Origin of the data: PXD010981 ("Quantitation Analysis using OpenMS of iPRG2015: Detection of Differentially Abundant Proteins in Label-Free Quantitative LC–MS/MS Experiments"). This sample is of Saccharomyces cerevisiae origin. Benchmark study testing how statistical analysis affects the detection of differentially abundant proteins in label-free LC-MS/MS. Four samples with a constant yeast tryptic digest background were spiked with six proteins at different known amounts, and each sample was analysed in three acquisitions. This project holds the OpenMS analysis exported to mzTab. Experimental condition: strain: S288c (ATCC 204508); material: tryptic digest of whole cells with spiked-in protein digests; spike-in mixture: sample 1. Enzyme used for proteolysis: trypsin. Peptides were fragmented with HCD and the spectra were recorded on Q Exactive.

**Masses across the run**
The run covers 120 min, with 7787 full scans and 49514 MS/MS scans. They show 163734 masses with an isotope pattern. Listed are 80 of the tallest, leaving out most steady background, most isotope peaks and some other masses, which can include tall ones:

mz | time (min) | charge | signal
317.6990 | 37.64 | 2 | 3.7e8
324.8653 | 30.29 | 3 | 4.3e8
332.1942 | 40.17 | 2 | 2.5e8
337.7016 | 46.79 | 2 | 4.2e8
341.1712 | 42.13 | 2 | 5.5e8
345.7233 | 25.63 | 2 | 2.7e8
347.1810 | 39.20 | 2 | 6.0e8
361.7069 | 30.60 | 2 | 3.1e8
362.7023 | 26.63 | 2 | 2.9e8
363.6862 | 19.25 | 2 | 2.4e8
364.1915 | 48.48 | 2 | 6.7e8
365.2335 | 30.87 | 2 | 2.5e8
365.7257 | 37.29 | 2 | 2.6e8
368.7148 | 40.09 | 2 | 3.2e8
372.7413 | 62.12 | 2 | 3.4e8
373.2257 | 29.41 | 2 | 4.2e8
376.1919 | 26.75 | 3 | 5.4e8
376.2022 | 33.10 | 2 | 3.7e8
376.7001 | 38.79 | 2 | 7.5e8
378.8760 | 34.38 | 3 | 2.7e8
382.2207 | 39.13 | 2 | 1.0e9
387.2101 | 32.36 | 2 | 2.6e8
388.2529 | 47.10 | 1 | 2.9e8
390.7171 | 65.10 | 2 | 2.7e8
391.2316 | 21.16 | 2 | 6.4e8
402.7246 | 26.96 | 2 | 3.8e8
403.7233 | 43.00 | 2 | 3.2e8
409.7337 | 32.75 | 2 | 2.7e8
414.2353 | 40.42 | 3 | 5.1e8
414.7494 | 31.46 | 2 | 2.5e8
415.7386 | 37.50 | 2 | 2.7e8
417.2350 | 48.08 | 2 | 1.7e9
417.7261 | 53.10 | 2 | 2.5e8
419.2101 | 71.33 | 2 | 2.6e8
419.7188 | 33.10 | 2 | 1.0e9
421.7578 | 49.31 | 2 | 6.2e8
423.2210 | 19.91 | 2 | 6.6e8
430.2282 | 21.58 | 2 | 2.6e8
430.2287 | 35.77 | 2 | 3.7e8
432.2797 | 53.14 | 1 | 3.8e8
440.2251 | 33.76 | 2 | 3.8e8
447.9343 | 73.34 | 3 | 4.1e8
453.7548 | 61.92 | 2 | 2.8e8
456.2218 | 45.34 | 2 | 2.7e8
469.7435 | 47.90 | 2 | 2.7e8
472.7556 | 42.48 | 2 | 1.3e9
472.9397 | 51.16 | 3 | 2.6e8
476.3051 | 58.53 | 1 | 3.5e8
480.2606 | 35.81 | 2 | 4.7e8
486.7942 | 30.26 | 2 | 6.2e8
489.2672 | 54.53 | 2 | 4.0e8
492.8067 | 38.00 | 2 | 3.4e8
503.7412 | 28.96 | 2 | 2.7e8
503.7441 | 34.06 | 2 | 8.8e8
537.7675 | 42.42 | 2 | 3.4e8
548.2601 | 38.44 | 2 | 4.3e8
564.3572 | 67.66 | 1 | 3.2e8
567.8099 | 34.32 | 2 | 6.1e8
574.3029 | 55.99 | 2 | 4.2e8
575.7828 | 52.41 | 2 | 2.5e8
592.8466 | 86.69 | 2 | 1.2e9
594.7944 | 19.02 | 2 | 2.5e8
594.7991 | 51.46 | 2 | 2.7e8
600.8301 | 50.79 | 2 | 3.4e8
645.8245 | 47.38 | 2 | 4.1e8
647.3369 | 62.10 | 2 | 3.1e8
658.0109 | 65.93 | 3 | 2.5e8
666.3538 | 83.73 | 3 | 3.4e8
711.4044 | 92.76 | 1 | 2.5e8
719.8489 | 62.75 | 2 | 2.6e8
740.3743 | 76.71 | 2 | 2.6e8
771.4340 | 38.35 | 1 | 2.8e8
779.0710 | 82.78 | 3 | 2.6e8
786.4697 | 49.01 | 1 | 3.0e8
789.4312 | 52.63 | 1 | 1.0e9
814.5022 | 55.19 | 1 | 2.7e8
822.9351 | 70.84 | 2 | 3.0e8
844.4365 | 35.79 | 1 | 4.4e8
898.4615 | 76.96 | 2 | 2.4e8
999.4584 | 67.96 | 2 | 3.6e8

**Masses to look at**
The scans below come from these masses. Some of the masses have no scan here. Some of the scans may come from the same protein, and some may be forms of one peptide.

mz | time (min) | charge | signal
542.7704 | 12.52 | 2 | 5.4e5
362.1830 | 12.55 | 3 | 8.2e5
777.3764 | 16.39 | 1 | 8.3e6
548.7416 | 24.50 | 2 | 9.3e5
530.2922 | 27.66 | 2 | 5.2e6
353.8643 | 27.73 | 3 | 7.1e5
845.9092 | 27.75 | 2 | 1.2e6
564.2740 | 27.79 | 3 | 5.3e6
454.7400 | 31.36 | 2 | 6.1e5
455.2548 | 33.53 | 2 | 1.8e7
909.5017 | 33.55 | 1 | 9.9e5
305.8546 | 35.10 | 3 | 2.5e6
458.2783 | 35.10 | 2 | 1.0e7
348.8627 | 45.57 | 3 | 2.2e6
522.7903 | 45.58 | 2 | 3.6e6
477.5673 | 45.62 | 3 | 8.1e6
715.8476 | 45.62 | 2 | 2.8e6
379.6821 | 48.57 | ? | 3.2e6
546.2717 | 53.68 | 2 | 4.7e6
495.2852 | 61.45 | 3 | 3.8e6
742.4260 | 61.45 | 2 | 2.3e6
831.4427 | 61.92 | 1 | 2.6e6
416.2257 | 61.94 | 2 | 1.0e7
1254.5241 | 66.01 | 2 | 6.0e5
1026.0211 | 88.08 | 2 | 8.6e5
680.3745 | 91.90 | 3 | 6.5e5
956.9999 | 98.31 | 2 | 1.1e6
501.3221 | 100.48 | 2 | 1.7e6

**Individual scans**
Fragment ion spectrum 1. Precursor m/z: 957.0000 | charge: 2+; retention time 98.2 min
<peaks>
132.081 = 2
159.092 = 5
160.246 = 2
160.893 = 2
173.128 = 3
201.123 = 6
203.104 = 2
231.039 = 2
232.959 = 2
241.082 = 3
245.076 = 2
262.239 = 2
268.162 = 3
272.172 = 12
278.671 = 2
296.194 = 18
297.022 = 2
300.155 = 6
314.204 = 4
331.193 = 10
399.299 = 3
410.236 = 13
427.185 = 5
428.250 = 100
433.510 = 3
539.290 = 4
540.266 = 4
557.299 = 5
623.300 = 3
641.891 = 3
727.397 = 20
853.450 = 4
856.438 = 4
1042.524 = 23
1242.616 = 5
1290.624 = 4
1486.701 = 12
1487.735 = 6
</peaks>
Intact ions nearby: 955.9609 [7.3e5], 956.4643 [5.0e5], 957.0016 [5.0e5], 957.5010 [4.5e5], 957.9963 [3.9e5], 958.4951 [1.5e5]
Identified fragments: immonium W (159.092), a2+ (173.128), b2+ (201.123), internal DE (245.076), b3-H2O+ (296.194), internal EGI (300.155), b3+ (314.204), y3+ (331.193), y4-H2O+ (410.236), y4+ (428.250), y5-H2O+ (539.290), y5-NH3+ (540.266), y5+ (557.299), y7+ (727.397), b8-H2O+ (853.450), y8+ (856.438), y9+ (1042.524), y11+ (1242.616), y13+ (1486.701)
Rank 1: LSIIDETVWEGIEPPSK, 0.99
Source protein: Eukaryotic translation initiation factor 2 subunit alpha (SUI2, P20459)

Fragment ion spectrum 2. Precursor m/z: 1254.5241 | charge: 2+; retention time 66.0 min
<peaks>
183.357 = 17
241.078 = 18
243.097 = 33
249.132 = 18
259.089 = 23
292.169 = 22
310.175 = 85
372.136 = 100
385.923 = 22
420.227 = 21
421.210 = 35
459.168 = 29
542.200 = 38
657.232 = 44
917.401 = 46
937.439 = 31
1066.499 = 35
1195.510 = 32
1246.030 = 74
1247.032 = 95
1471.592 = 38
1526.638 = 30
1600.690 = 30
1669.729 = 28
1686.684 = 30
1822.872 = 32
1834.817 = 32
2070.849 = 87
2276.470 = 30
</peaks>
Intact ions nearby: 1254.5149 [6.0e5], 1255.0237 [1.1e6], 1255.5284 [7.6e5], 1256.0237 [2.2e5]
Identified fragments: b2+ (243.097), internal EE (259.089), y2+ (310.175), b3+ (372.136), y3-NH3+ (421.210), b4+ (459.168), b5-H2O+ (542.200), b6-H2O+ (657.232), y14++ (917.401), y7+ (937.439), y8+ (1066.499), p-NH3++ (1246.030), y13-NH3+ (1669.729), b17+ (2070.849)
Rank 1: (+42.01)-AEESTDFSQFEEERNNDQYK, 0.90
Source protein: Rho GDP-dissociation inhibitor (RDI1, Q12434)

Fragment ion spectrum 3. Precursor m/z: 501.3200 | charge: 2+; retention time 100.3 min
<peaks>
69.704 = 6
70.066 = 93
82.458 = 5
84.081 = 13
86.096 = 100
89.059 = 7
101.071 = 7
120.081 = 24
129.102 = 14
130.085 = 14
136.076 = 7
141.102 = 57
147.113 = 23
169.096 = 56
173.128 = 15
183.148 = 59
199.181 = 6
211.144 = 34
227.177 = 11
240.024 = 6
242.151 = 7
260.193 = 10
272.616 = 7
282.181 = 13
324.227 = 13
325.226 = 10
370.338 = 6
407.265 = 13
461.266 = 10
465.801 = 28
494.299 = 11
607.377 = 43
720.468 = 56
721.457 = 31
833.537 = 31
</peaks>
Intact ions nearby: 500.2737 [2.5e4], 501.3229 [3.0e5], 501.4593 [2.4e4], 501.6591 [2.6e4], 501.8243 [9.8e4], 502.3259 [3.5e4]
Identified fragments: immonium P (70.066), immonium K-NH3 (84.081), immonium L/I (86.096), immonium F (120.081), y1-H2O+ (129.102), y1-NH3+ (130.085), a2+ (141.102), y1+ (147.113), b2+ (169.096), internal PL-CO (183.148), internal PL (211.144), y2+ (260.193), b3+ (282.181), internal PLL (324.227), y3+ (407.265), y8++ (465.801), y4+ (494.299), y5+ (607.377), y6+ (720.468), y7+ (833.537)
Rank 1: APLLISFLK, 0.99
Source protein: tRNA endonuclease VMS1 (VMS1, Q04311)

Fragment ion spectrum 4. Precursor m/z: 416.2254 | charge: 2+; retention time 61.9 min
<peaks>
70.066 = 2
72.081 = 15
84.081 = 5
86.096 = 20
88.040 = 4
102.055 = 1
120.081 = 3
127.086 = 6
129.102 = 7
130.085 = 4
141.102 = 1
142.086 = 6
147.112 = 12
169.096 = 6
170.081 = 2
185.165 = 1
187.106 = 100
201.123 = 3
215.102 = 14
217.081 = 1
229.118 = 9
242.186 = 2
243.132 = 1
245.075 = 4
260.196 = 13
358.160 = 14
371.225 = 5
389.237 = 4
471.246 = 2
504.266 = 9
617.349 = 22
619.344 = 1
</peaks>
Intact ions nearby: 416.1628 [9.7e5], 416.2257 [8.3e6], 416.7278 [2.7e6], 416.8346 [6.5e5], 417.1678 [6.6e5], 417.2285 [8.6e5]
Identified fragments: immonium V (72.081), immonium K-NH3 (84.081), immonium L/I (86.096), a1+ (88.040), immonium E (102.055), y1-H2O+ (129.102), y1-NH3+ (130.085), y1+ (147.112), a2+ (187.106), internal LD-CO (201.123), b2+ (215.102), internal DE-CO (217.081), internal LD (229.118), y2-H2O+ (242.186), internal EL (243.132), internal DE (245.075), y2+ (260.196), internal LDE (358.160), y3-H2O+ (371.225), y3+ (389.237), internal LDEL (471.246), y4+ (504.266), y5+ (617.349)
Rank 1: DVLDELK, 0.99
Source protein: Eukaryotic translation initiation factor 2 subunit alpha (SUI2, P20459)

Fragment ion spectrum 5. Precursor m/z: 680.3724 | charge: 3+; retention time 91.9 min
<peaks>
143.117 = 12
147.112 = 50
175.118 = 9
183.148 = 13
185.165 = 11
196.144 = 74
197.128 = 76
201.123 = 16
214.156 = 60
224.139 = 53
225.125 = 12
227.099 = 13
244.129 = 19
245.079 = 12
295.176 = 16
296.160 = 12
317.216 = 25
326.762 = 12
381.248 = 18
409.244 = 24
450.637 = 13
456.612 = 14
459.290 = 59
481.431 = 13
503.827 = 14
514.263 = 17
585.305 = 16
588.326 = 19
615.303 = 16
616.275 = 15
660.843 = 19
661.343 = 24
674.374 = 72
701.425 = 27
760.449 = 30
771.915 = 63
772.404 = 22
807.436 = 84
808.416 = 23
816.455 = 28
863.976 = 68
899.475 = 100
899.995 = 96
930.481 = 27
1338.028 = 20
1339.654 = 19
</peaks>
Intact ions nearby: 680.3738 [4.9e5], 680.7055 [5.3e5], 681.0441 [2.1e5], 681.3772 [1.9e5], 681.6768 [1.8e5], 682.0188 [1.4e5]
Identified fragments: y1+ (147.112), a2+ (214.156), b2-H2O+ (224.139), b2-NH3+ (225.125), b3-H2O+ (295.176), b3-NH3+ (296.160), y3+ (317.216), b4-NH3+ (409.244), y5+ (459.290), internal LRDE (514.263), y6+ (588.326), b12-H2O++ (660.843), b12-NH3++ (661.343), p-H2O+++ (674.374), y7+ (701.425), y14++ (771.915), y15++ (807.436), y8+ (816.455), y16++ (863.976), y17++ (899.475), y9+ (930.481)
Rank 1: QLALALRDEVNDLEAAGIK, 0.99
Source protein: 5-methyltetrahydropteroyltriglutamate--homocysteine methyltransferase (MET6, P05694)

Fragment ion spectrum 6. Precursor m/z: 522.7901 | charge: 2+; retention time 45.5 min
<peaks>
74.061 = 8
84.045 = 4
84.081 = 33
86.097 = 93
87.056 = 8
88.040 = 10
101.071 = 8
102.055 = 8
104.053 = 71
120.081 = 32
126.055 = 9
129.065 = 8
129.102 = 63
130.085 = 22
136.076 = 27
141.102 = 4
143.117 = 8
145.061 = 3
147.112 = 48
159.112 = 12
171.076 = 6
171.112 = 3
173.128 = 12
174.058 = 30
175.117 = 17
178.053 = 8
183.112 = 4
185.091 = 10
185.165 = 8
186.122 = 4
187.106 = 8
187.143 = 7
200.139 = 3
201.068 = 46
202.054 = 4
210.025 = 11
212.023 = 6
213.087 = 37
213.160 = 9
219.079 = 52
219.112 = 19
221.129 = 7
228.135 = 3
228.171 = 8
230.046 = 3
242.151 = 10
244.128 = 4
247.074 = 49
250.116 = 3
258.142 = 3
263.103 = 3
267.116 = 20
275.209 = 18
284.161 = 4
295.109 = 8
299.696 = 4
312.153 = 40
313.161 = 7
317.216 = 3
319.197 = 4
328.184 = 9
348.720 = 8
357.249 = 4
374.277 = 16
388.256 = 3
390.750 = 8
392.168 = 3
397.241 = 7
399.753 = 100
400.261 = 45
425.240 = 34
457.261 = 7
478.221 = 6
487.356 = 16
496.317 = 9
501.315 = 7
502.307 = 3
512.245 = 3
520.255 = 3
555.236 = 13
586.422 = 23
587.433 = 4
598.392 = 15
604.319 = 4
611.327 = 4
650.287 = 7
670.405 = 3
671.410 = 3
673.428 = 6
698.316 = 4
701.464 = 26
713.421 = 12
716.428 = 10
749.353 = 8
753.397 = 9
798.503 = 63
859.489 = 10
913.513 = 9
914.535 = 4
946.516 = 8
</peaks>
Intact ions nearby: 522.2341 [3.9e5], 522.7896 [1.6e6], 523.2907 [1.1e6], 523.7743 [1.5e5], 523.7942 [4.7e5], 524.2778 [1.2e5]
Identified fragments: immonium K-NH3 (84.081), immonium L/I (86.097), immonium D (88.040), immonium M (104.053), y1-H2O+ (129.102), y1-NH3+ (130.085), y1+ (147.112), a2+ (219.079), b2+ (247.074), y2+ (275.209), internal PDV (312.153), internal DVL (328.184), y3-NH3+ (357.249), y3+ (374.277), y7-H2O++ (390.750), y7++ (399.753), internal PDVL (425.240), y4+ (487.356), y5+ (586.422), y6+ (701.464), y7+ (798.503)
Rank 1: MDPDVLVKK, 0.99
Source protein: Low specificity L-threonine aldolase (GLY1, P37303)
Probably co-isolated: VSGELQITAK (2+), giving b2+ (187.106), b3+ (244.128), y3+ (319.197), y8+ (859.489), y9+ (946.516)

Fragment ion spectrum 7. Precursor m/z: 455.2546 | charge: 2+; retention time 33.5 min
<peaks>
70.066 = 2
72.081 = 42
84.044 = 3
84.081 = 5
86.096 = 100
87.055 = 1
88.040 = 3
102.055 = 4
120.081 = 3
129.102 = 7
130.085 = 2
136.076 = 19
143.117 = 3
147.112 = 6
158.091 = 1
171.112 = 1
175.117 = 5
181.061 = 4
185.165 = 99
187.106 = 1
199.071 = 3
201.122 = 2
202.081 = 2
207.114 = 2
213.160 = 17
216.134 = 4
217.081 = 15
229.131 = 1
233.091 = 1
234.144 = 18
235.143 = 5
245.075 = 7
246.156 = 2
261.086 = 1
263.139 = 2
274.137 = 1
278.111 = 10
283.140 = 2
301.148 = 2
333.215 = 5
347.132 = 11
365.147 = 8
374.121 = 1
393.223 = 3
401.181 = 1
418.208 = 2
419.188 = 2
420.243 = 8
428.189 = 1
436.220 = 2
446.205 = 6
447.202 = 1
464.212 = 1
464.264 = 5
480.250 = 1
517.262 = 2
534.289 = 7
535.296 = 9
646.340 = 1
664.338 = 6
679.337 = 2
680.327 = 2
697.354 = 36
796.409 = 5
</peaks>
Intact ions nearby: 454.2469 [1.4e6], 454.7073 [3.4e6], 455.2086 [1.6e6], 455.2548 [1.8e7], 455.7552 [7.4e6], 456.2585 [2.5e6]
Identified fragments: immonium V (72.081), immonium K-NH3 (84.081), immonium L/I (86.096), immonium N (87.055), y1-H2O+ (129.102), y1-NH3+ (130.085), immonium Y (136.076), y1+ (147.112), a2+ (185.165), internal SV (187.106), internal NS (202.081), b2+ (213.160), y2-H2O+ (216.134), y2+ (234.144), internal VY-CO (235.143), internal VY (263.139), internal SVS (274.137), internal YN (278.111), internal NSV-H2O (283.140), internal NSV (301.148), y3+ (333.215), internal YNS (365.147), y4+ (420.243), internal VYNS (464.212), y5-NH3+ (517.262), y5+ (534.289), y6-H2O+ (679.337), y6-NH3+ (680.327), y6+ (697.354), y7+ (796.409)
Rank 1: LVYNSVSK, 0.99
Source protein: Arginase (CAR1, P00812)

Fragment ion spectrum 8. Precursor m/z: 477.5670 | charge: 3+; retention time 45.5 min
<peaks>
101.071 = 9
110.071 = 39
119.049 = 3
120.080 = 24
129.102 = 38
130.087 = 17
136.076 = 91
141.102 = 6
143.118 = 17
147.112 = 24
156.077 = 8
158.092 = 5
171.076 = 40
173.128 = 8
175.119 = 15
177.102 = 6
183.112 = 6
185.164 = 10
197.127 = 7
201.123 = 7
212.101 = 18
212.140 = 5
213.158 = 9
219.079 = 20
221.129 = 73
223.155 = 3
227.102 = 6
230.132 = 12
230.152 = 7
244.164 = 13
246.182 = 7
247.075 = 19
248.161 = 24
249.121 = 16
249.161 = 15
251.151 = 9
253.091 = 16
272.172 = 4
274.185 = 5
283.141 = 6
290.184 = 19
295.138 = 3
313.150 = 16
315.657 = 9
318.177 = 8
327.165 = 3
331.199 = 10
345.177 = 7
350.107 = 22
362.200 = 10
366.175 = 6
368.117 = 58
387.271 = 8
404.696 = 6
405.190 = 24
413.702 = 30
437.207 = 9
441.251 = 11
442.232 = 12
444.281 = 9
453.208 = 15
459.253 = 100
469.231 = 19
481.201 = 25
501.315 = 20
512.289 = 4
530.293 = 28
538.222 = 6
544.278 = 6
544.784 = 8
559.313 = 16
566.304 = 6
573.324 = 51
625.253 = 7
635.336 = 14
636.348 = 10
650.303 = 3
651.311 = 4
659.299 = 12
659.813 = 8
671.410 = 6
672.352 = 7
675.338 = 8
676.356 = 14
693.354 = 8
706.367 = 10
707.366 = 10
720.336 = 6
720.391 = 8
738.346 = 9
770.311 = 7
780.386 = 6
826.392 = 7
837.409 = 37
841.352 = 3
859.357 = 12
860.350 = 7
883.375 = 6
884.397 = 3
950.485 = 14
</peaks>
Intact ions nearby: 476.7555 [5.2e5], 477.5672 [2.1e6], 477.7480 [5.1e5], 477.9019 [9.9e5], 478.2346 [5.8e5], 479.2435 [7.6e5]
Identified fragments: immonium H (110.071), y1-H2O+ (129.102), y1-NH3+ (130.087), immonium Y (136.076), y1+ (147.112), a2+ (201.123), internal PN (212.101), y4-H2O++ (221.129), internal HL-CO (223.155), y4++ (230.132), y2-H2O+ (230.152), y2+ (248.161), internal HL (251.151), internal DH (253.091), internal APN (283.141), internal PNT-H2O (295.138), internal PNT (313.150), y3-NH3+ (345.177), y3+ (362.200), internal DHL (366.175), internal DDH (368.117), y4-H2O+ (441.251), y4-NH3+ (442.232), a4+ (453.208), y4+ (459.253), b4+ (481.201), y5-H2O+ (512.289), y5+ (530.293), y10++ (544.278), y10++ isotope (544.784), y12-H2O++ (650.303), b6+ (651.311), y12++ (659.299), y6-H2O+ (675.338), y6+ (693.354), b7-H2O+ (720.336), b7+ (738.346), y7+ (780.386), y8+ (837.409), y9+ (950.485)
Rank 1: IDDHLGSYAPNTK, 0.99
Source protein: Rho GDP-dissociation inhibitor (RDI1, Q12434)

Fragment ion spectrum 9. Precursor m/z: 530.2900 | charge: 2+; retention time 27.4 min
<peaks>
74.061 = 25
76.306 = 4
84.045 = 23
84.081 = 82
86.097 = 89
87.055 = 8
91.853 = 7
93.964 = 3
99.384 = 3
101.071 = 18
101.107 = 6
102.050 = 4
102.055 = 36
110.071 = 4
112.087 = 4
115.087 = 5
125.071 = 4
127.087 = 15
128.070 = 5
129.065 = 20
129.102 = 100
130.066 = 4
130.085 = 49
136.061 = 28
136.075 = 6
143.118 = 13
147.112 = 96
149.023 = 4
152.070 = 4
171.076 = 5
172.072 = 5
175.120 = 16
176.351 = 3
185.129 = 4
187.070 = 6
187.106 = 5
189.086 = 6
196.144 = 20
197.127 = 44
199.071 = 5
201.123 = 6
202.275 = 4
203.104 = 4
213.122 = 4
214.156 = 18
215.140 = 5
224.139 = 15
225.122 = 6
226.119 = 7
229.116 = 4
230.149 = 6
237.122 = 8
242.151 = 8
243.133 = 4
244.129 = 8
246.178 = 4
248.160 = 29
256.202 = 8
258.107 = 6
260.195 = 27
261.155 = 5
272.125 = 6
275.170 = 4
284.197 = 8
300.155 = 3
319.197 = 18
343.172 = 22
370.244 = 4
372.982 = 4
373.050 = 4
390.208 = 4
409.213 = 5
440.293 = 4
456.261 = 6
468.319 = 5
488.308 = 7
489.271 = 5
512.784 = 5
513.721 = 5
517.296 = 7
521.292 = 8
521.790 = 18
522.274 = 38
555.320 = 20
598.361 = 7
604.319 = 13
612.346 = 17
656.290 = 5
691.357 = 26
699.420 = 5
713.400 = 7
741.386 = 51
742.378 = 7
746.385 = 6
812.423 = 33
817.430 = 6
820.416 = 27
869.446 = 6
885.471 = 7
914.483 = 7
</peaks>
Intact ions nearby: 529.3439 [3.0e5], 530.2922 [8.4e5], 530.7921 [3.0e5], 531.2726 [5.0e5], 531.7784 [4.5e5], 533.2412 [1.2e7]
Identified fragments: immonium T (74.061), immonium E-H2O (84.045), immonium K-NH3 (84.081), immonium L/I (86.097), immonium K (101.107), immonium E (102.055), immonium R-NH3 (112.087), y1-H2O+ (129.102), y1-NH3+ (130.085), y1+ (147.112), y2-H2O+ (230.149), y5-H2O++ (244.129), y2+ (248.160), internal GEA (258.107), internal ADL (300.155), y3+ (319.197), b3+ (343.172), b4+ (456.261), p-H2O++ (521.292), b5+ (555.320), b6+ (612.346), b7+ (741.386), b8+ (812.423), y9-H2O+ (885.471)
Rank 1: RADLVGEATK, 0.99
Source protein: Arginase (CAR1, P00812)

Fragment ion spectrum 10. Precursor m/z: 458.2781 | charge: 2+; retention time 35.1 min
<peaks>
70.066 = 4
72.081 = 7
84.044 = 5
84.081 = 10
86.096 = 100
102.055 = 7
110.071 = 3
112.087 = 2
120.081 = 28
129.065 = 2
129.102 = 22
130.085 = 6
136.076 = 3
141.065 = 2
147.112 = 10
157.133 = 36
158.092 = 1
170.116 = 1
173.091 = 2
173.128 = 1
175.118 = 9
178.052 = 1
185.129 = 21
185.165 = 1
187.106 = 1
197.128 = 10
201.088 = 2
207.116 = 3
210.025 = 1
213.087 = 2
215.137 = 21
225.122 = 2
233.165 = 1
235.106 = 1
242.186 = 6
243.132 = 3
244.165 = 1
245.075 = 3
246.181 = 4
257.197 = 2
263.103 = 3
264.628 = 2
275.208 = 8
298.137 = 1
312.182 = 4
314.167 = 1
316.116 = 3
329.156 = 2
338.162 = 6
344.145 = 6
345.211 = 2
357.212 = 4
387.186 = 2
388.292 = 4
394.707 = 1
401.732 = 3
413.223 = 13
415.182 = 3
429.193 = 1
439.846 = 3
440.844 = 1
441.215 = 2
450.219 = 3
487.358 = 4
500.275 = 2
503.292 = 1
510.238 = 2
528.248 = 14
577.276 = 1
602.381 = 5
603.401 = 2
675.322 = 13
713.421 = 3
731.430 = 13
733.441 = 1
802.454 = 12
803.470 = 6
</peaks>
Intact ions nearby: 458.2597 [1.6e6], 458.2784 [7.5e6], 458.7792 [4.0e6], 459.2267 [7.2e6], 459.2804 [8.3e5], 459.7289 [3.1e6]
Identified fragments: immonium V (72.081), immonium E-H2O (84.044), immonium K-NH3 (84.081), immonium L/I (86.096), immonium E (102.055), y1-H2O+ (129.102), y1-NH3+ (130.085), y1+ (147.112), a2+ (157.133), internal AE-CO (173.091), b2+ (185.129), internal AE (201.088), internal LK (242.186), internal ED (245.075), y2-H2O+ (257.197), y2+ (275.208), b3+ (314.167), internal EDV (344.145), y6-H2O++ (357.212), y3+ (388.292), y7++ (401.732), internal AEDV (415.182), b4+ (429.193), y4+ (487.358), y5+ (602.381), y6-H2O+ (713.421), y6+ (731.430), y7+ (802.454)
Rank 1: LAEDVLKK, 0.99
Source protein: Mannose-1-phosphate guanyltransferase (PSA1, P41940)

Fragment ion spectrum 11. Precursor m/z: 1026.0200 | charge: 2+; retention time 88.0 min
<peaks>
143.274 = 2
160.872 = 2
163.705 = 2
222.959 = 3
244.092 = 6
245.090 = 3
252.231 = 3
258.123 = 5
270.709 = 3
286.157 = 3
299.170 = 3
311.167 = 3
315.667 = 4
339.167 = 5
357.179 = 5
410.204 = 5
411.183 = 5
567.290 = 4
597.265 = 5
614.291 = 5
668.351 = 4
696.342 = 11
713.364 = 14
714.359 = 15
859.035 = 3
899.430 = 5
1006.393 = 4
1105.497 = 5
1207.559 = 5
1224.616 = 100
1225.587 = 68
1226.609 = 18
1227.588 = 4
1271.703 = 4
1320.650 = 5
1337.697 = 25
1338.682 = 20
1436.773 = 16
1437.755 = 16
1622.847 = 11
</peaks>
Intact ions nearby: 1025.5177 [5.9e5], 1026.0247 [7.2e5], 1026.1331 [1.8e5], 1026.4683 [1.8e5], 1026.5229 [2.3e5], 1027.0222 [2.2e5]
Identified fragments: no ion series assigned
Rank 1: none found

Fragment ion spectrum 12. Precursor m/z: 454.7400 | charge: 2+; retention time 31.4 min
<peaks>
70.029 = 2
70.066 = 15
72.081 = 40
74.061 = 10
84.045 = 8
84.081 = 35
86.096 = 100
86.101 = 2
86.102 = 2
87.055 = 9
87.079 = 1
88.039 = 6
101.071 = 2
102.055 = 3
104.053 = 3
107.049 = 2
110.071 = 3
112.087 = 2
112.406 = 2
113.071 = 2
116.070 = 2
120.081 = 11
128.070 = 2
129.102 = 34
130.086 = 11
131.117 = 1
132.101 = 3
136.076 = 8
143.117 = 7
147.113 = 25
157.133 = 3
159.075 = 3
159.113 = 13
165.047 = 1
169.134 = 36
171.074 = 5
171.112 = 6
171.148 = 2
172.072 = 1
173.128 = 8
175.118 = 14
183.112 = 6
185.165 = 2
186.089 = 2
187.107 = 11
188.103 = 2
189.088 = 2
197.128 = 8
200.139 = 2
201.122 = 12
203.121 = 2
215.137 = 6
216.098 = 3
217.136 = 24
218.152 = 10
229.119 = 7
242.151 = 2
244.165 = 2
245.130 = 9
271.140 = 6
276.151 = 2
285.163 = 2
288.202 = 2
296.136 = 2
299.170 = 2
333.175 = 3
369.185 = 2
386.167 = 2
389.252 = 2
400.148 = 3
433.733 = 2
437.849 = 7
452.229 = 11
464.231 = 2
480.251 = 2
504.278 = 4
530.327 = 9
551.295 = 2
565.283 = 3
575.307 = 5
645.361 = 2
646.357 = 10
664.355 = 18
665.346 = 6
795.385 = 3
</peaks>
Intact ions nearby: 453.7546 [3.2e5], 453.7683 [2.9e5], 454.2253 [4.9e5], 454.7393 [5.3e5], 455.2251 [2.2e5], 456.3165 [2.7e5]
Identified fragments: immonium V (72.081), immonium T (74.061), immonium E-H2O (84.045), immonium K-NH3 (84.081), immonium L/I (86.096), immonium E (102.055), immonium M (104.053), y1-H2O+ (129.102), y1-NH3+ (130.086), y1+ (147.113), a2+ (217.136), b2+ (245.130), y2+ (276.151), y4+ (464.231), y5+ (565.283), y6+ (664.355), y7+ (795.385)
Rank 1: LMVTSTEK, 0.99
Source protein: Malonyl CoA-acyl carrier protein transacylase, mitochondrial (MCT1, Q12283)

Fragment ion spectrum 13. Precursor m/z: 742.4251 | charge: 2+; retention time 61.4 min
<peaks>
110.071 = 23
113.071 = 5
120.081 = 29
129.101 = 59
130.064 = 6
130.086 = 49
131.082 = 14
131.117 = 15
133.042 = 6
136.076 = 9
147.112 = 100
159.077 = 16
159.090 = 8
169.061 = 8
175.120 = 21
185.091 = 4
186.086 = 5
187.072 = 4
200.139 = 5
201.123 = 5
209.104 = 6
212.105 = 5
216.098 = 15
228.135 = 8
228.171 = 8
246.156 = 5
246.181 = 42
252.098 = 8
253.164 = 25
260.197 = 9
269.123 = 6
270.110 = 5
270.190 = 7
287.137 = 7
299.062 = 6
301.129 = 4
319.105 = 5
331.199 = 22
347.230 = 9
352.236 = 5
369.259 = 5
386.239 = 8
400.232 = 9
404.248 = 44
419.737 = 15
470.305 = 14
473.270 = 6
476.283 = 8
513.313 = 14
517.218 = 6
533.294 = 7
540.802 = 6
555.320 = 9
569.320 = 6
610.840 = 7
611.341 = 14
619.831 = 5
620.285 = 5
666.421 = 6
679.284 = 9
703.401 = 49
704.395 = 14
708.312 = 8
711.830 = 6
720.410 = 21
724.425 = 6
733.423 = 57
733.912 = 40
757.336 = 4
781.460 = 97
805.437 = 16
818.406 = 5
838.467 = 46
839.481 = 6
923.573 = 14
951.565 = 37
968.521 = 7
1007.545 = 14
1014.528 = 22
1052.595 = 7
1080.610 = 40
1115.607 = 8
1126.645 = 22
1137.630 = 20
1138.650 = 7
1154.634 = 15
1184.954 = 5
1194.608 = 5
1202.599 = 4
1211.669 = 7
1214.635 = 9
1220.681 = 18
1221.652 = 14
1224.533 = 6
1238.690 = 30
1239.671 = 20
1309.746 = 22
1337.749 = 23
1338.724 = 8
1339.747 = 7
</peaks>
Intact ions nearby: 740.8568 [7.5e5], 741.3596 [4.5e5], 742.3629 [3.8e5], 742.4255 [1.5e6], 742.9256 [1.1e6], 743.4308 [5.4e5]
Identified fragments: y1-H2O+ (129.101), y1-NH3+ (130.086), internal GT-CO (131.082), y1+ (147.112), internal GT (159.077), internal EG-H2O (169.061), internal EG (187.072), internal VT (201.123), y2-H2O+ (228.171), y2+ (246.181), b2-NH3+ (253.164), b2+ (270.190), y3+ (347.230), b3-NH3+ (352.236), b3+ (369.259), y4-H2O+ (386.239), y4+ (404.248), b8++ (419.737), b4+ (470.305), b9++ (476.283), y5+ (533.294), b10++ (540.802), b11++ (569.320), b12-H2O++ (610.840), b12++ (619.831), b6+ (666.421), y7+ (703.401), p-H2O++ (733.423), p-NH3++ (733.912), b7+ (781.460), b8+ (838.467), b9+ (951.565), y10+ (1014.528), b10+ (1080.610), y11+ (1115.607), b11+ (1137.630), b12-H2O+ (1220.681), b12-NH3+ (1221.652), b12+ (1238.690), a13+ (1309.746), b13+ (1337.749)
Rank 1: IRVTPVDGLEGTVK, 0.99
Source protein: Dihydrolipoyl dehydrogenase, mitochondrial (LPD1, P09624)

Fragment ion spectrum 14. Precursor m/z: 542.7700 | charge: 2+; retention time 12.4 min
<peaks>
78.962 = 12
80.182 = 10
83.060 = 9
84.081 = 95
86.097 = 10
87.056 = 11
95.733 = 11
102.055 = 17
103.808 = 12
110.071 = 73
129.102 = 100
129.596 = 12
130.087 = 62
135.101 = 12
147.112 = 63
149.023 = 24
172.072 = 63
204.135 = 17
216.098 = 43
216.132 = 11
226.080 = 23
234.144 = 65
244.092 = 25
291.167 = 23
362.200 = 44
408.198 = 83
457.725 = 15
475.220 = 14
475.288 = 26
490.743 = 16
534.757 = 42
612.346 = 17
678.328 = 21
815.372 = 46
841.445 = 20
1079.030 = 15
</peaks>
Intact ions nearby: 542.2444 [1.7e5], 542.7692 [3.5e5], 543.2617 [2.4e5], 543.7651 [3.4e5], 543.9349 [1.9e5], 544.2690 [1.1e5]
Identified fragments: immonium K-NH3 (84.081), immonium L/I (86.097), a1+ (87.056), immonium E (102.055), immonium H (110.071), y1-H2O+ (129.102), y1-NH3+ (130.087), y1+ (147.112), y2+ (204.135), a2+ (216.098), b2-H2O+ (226.080), b2+ (244.092), y3+ (291.167), y4+ (362.200), y5+ (475.288), y6+ (612.346), y8+ (841.445)
Rank 1: NETQHIASGK, 0.99
Source protein: Ribosome biogenesis protein RLP7 (RLP7, P40693)

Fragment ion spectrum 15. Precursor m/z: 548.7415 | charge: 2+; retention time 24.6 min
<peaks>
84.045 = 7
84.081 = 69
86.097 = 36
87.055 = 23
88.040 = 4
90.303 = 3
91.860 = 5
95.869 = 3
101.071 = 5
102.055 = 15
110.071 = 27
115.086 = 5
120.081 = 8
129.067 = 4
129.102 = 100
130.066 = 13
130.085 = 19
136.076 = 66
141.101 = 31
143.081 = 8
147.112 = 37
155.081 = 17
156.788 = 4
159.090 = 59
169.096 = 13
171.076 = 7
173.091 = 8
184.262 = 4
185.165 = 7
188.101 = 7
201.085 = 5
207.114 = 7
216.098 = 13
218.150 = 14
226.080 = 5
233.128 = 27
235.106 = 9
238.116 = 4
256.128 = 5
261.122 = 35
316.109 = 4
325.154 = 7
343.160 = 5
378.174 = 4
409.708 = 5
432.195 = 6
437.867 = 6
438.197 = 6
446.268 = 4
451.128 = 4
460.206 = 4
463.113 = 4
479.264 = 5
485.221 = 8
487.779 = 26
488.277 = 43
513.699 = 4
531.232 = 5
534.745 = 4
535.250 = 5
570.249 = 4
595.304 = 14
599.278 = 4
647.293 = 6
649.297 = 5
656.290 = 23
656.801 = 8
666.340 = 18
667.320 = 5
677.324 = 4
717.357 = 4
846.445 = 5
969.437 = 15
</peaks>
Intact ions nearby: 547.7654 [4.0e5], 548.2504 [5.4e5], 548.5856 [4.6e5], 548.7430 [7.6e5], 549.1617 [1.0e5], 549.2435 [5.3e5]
Identified fragments: no ion series assigned
Rank 1: unidentified

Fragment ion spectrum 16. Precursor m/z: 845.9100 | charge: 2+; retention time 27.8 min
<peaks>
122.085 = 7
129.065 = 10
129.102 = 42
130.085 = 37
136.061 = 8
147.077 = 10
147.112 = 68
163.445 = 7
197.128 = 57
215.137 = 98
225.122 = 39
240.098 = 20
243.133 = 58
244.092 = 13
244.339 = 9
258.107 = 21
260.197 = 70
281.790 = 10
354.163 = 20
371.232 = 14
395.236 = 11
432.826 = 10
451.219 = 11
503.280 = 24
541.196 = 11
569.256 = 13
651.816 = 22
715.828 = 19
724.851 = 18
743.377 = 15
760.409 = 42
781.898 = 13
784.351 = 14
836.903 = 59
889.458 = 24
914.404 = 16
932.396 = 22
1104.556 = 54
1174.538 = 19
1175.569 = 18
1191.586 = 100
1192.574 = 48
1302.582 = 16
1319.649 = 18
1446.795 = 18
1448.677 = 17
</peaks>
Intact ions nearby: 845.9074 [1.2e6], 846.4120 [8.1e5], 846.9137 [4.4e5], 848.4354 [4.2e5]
Identified fragments: y1-H2O+ (129.102), y1-NH3+ (130.085), y1+ (147.112), a2+ (215.137), b2-H2O+ (225.122), internal EQ-H2O (240.098), b2+ (243.133), internal EN (244.092), internal EQ (258.107), y2+ (260.197), b3-H2O+ (354.163), y3-H2O+ (371.232), y4+ (503.280), b5-H2O+ (569.256), y11-NH3++ (651.816), y12-H2O++ (715.828), y12++ (724.851), y6+ (760.409), b7-H2O+ (784.351), p-H2O++ (836.903), y7+ (889.458), y9+ (1104.556), y10-NH3+ (1174.538), y10+ (1191.586), b11+ (1302.582), y11+ (1319.649), y12+ (1448.677)
Rank 1: ELEQSNTEKENEIK, 0.99
Source protein: Tropomyosin-2 (TPM2, P40414)

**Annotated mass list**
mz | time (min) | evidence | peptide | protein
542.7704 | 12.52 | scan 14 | NETQHIASGK | RLP7
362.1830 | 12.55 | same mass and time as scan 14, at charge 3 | NETQHIASGK | RLP7
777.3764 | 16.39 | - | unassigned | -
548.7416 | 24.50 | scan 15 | unassigned | -
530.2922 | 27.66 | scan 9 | RADLVGEATK | CAR1
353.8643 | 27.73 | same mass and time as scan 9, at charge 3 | RADLVGEATK | CAR1
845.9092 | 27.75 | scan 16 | ELEQSNTEKENEIK | TPM2
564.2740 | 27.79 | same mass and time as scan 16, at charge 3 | ELEQSNTEKENEIK | TPM2
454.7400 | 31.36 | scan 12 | LMVTSTEK | MCT1
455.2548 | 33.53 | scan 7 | LVYNSVSK | CAR1
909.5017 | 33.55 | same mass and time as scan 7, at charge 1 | LVYNSVSK | CAR1
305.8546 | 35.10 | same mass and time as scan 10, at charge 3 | LAEDVLKK | PSA1
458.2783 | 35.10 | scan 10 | LAEDVLKK | PSA1
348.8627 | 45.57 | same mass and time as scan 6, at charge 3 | MDPDVLVKK | GLY1
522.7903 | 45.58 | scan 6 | MDPDVLVKK | GLY1
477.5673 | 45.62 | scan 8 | IDDHLGSYAPNTK | RDI1
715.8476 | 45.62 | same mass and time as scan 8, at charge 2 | IDDHLGSYAPNTK | RDI1
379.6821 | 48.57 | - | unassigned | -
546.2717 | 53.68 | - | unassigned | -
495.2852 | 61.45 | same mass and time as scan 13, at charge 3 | IRVTPVDGLEGTVK | LPD1
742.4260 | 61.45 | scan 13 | IRVTPVDGLEGTVK | LPD1
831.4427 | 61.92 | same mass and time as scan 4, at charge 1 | DVLDELK | SUI2
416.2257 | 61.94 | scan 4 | DVLDELK | SUI2
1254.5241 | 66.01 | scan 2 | (+42.01)-AEESTDFSQFEEERNNDQYK | RDI1
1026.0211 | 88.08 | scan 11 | unassigned | -
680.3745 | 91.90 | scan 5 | QLALALRDEVNDLEAAGIK | MET6
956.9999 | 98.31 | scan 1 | LSIIDETVWEGIEPPSK | SUI2
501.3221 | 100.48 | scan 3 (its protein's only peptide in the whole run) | APLLISFLK | VMS1 (rests on one peptide)

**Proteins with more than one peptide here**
- Scans 1 and 4: 2 peptides of Eukaryotic translation initiation factor 2 subunit alpha (SUI2, P20459). These scans cover residues 147-170 of its 304 residues.
- Scans 2 and 8: 2 peptides of Rho GDP-dissociation inhibitor (RDI1, Q12434). These scans cover residues 2-21 and 140-152 of its 202 residues.
- Scans 7 and 9: 2 peptides of Arginase (CAR1, P00812). These scans cover residues 91-108 of its 333 residues.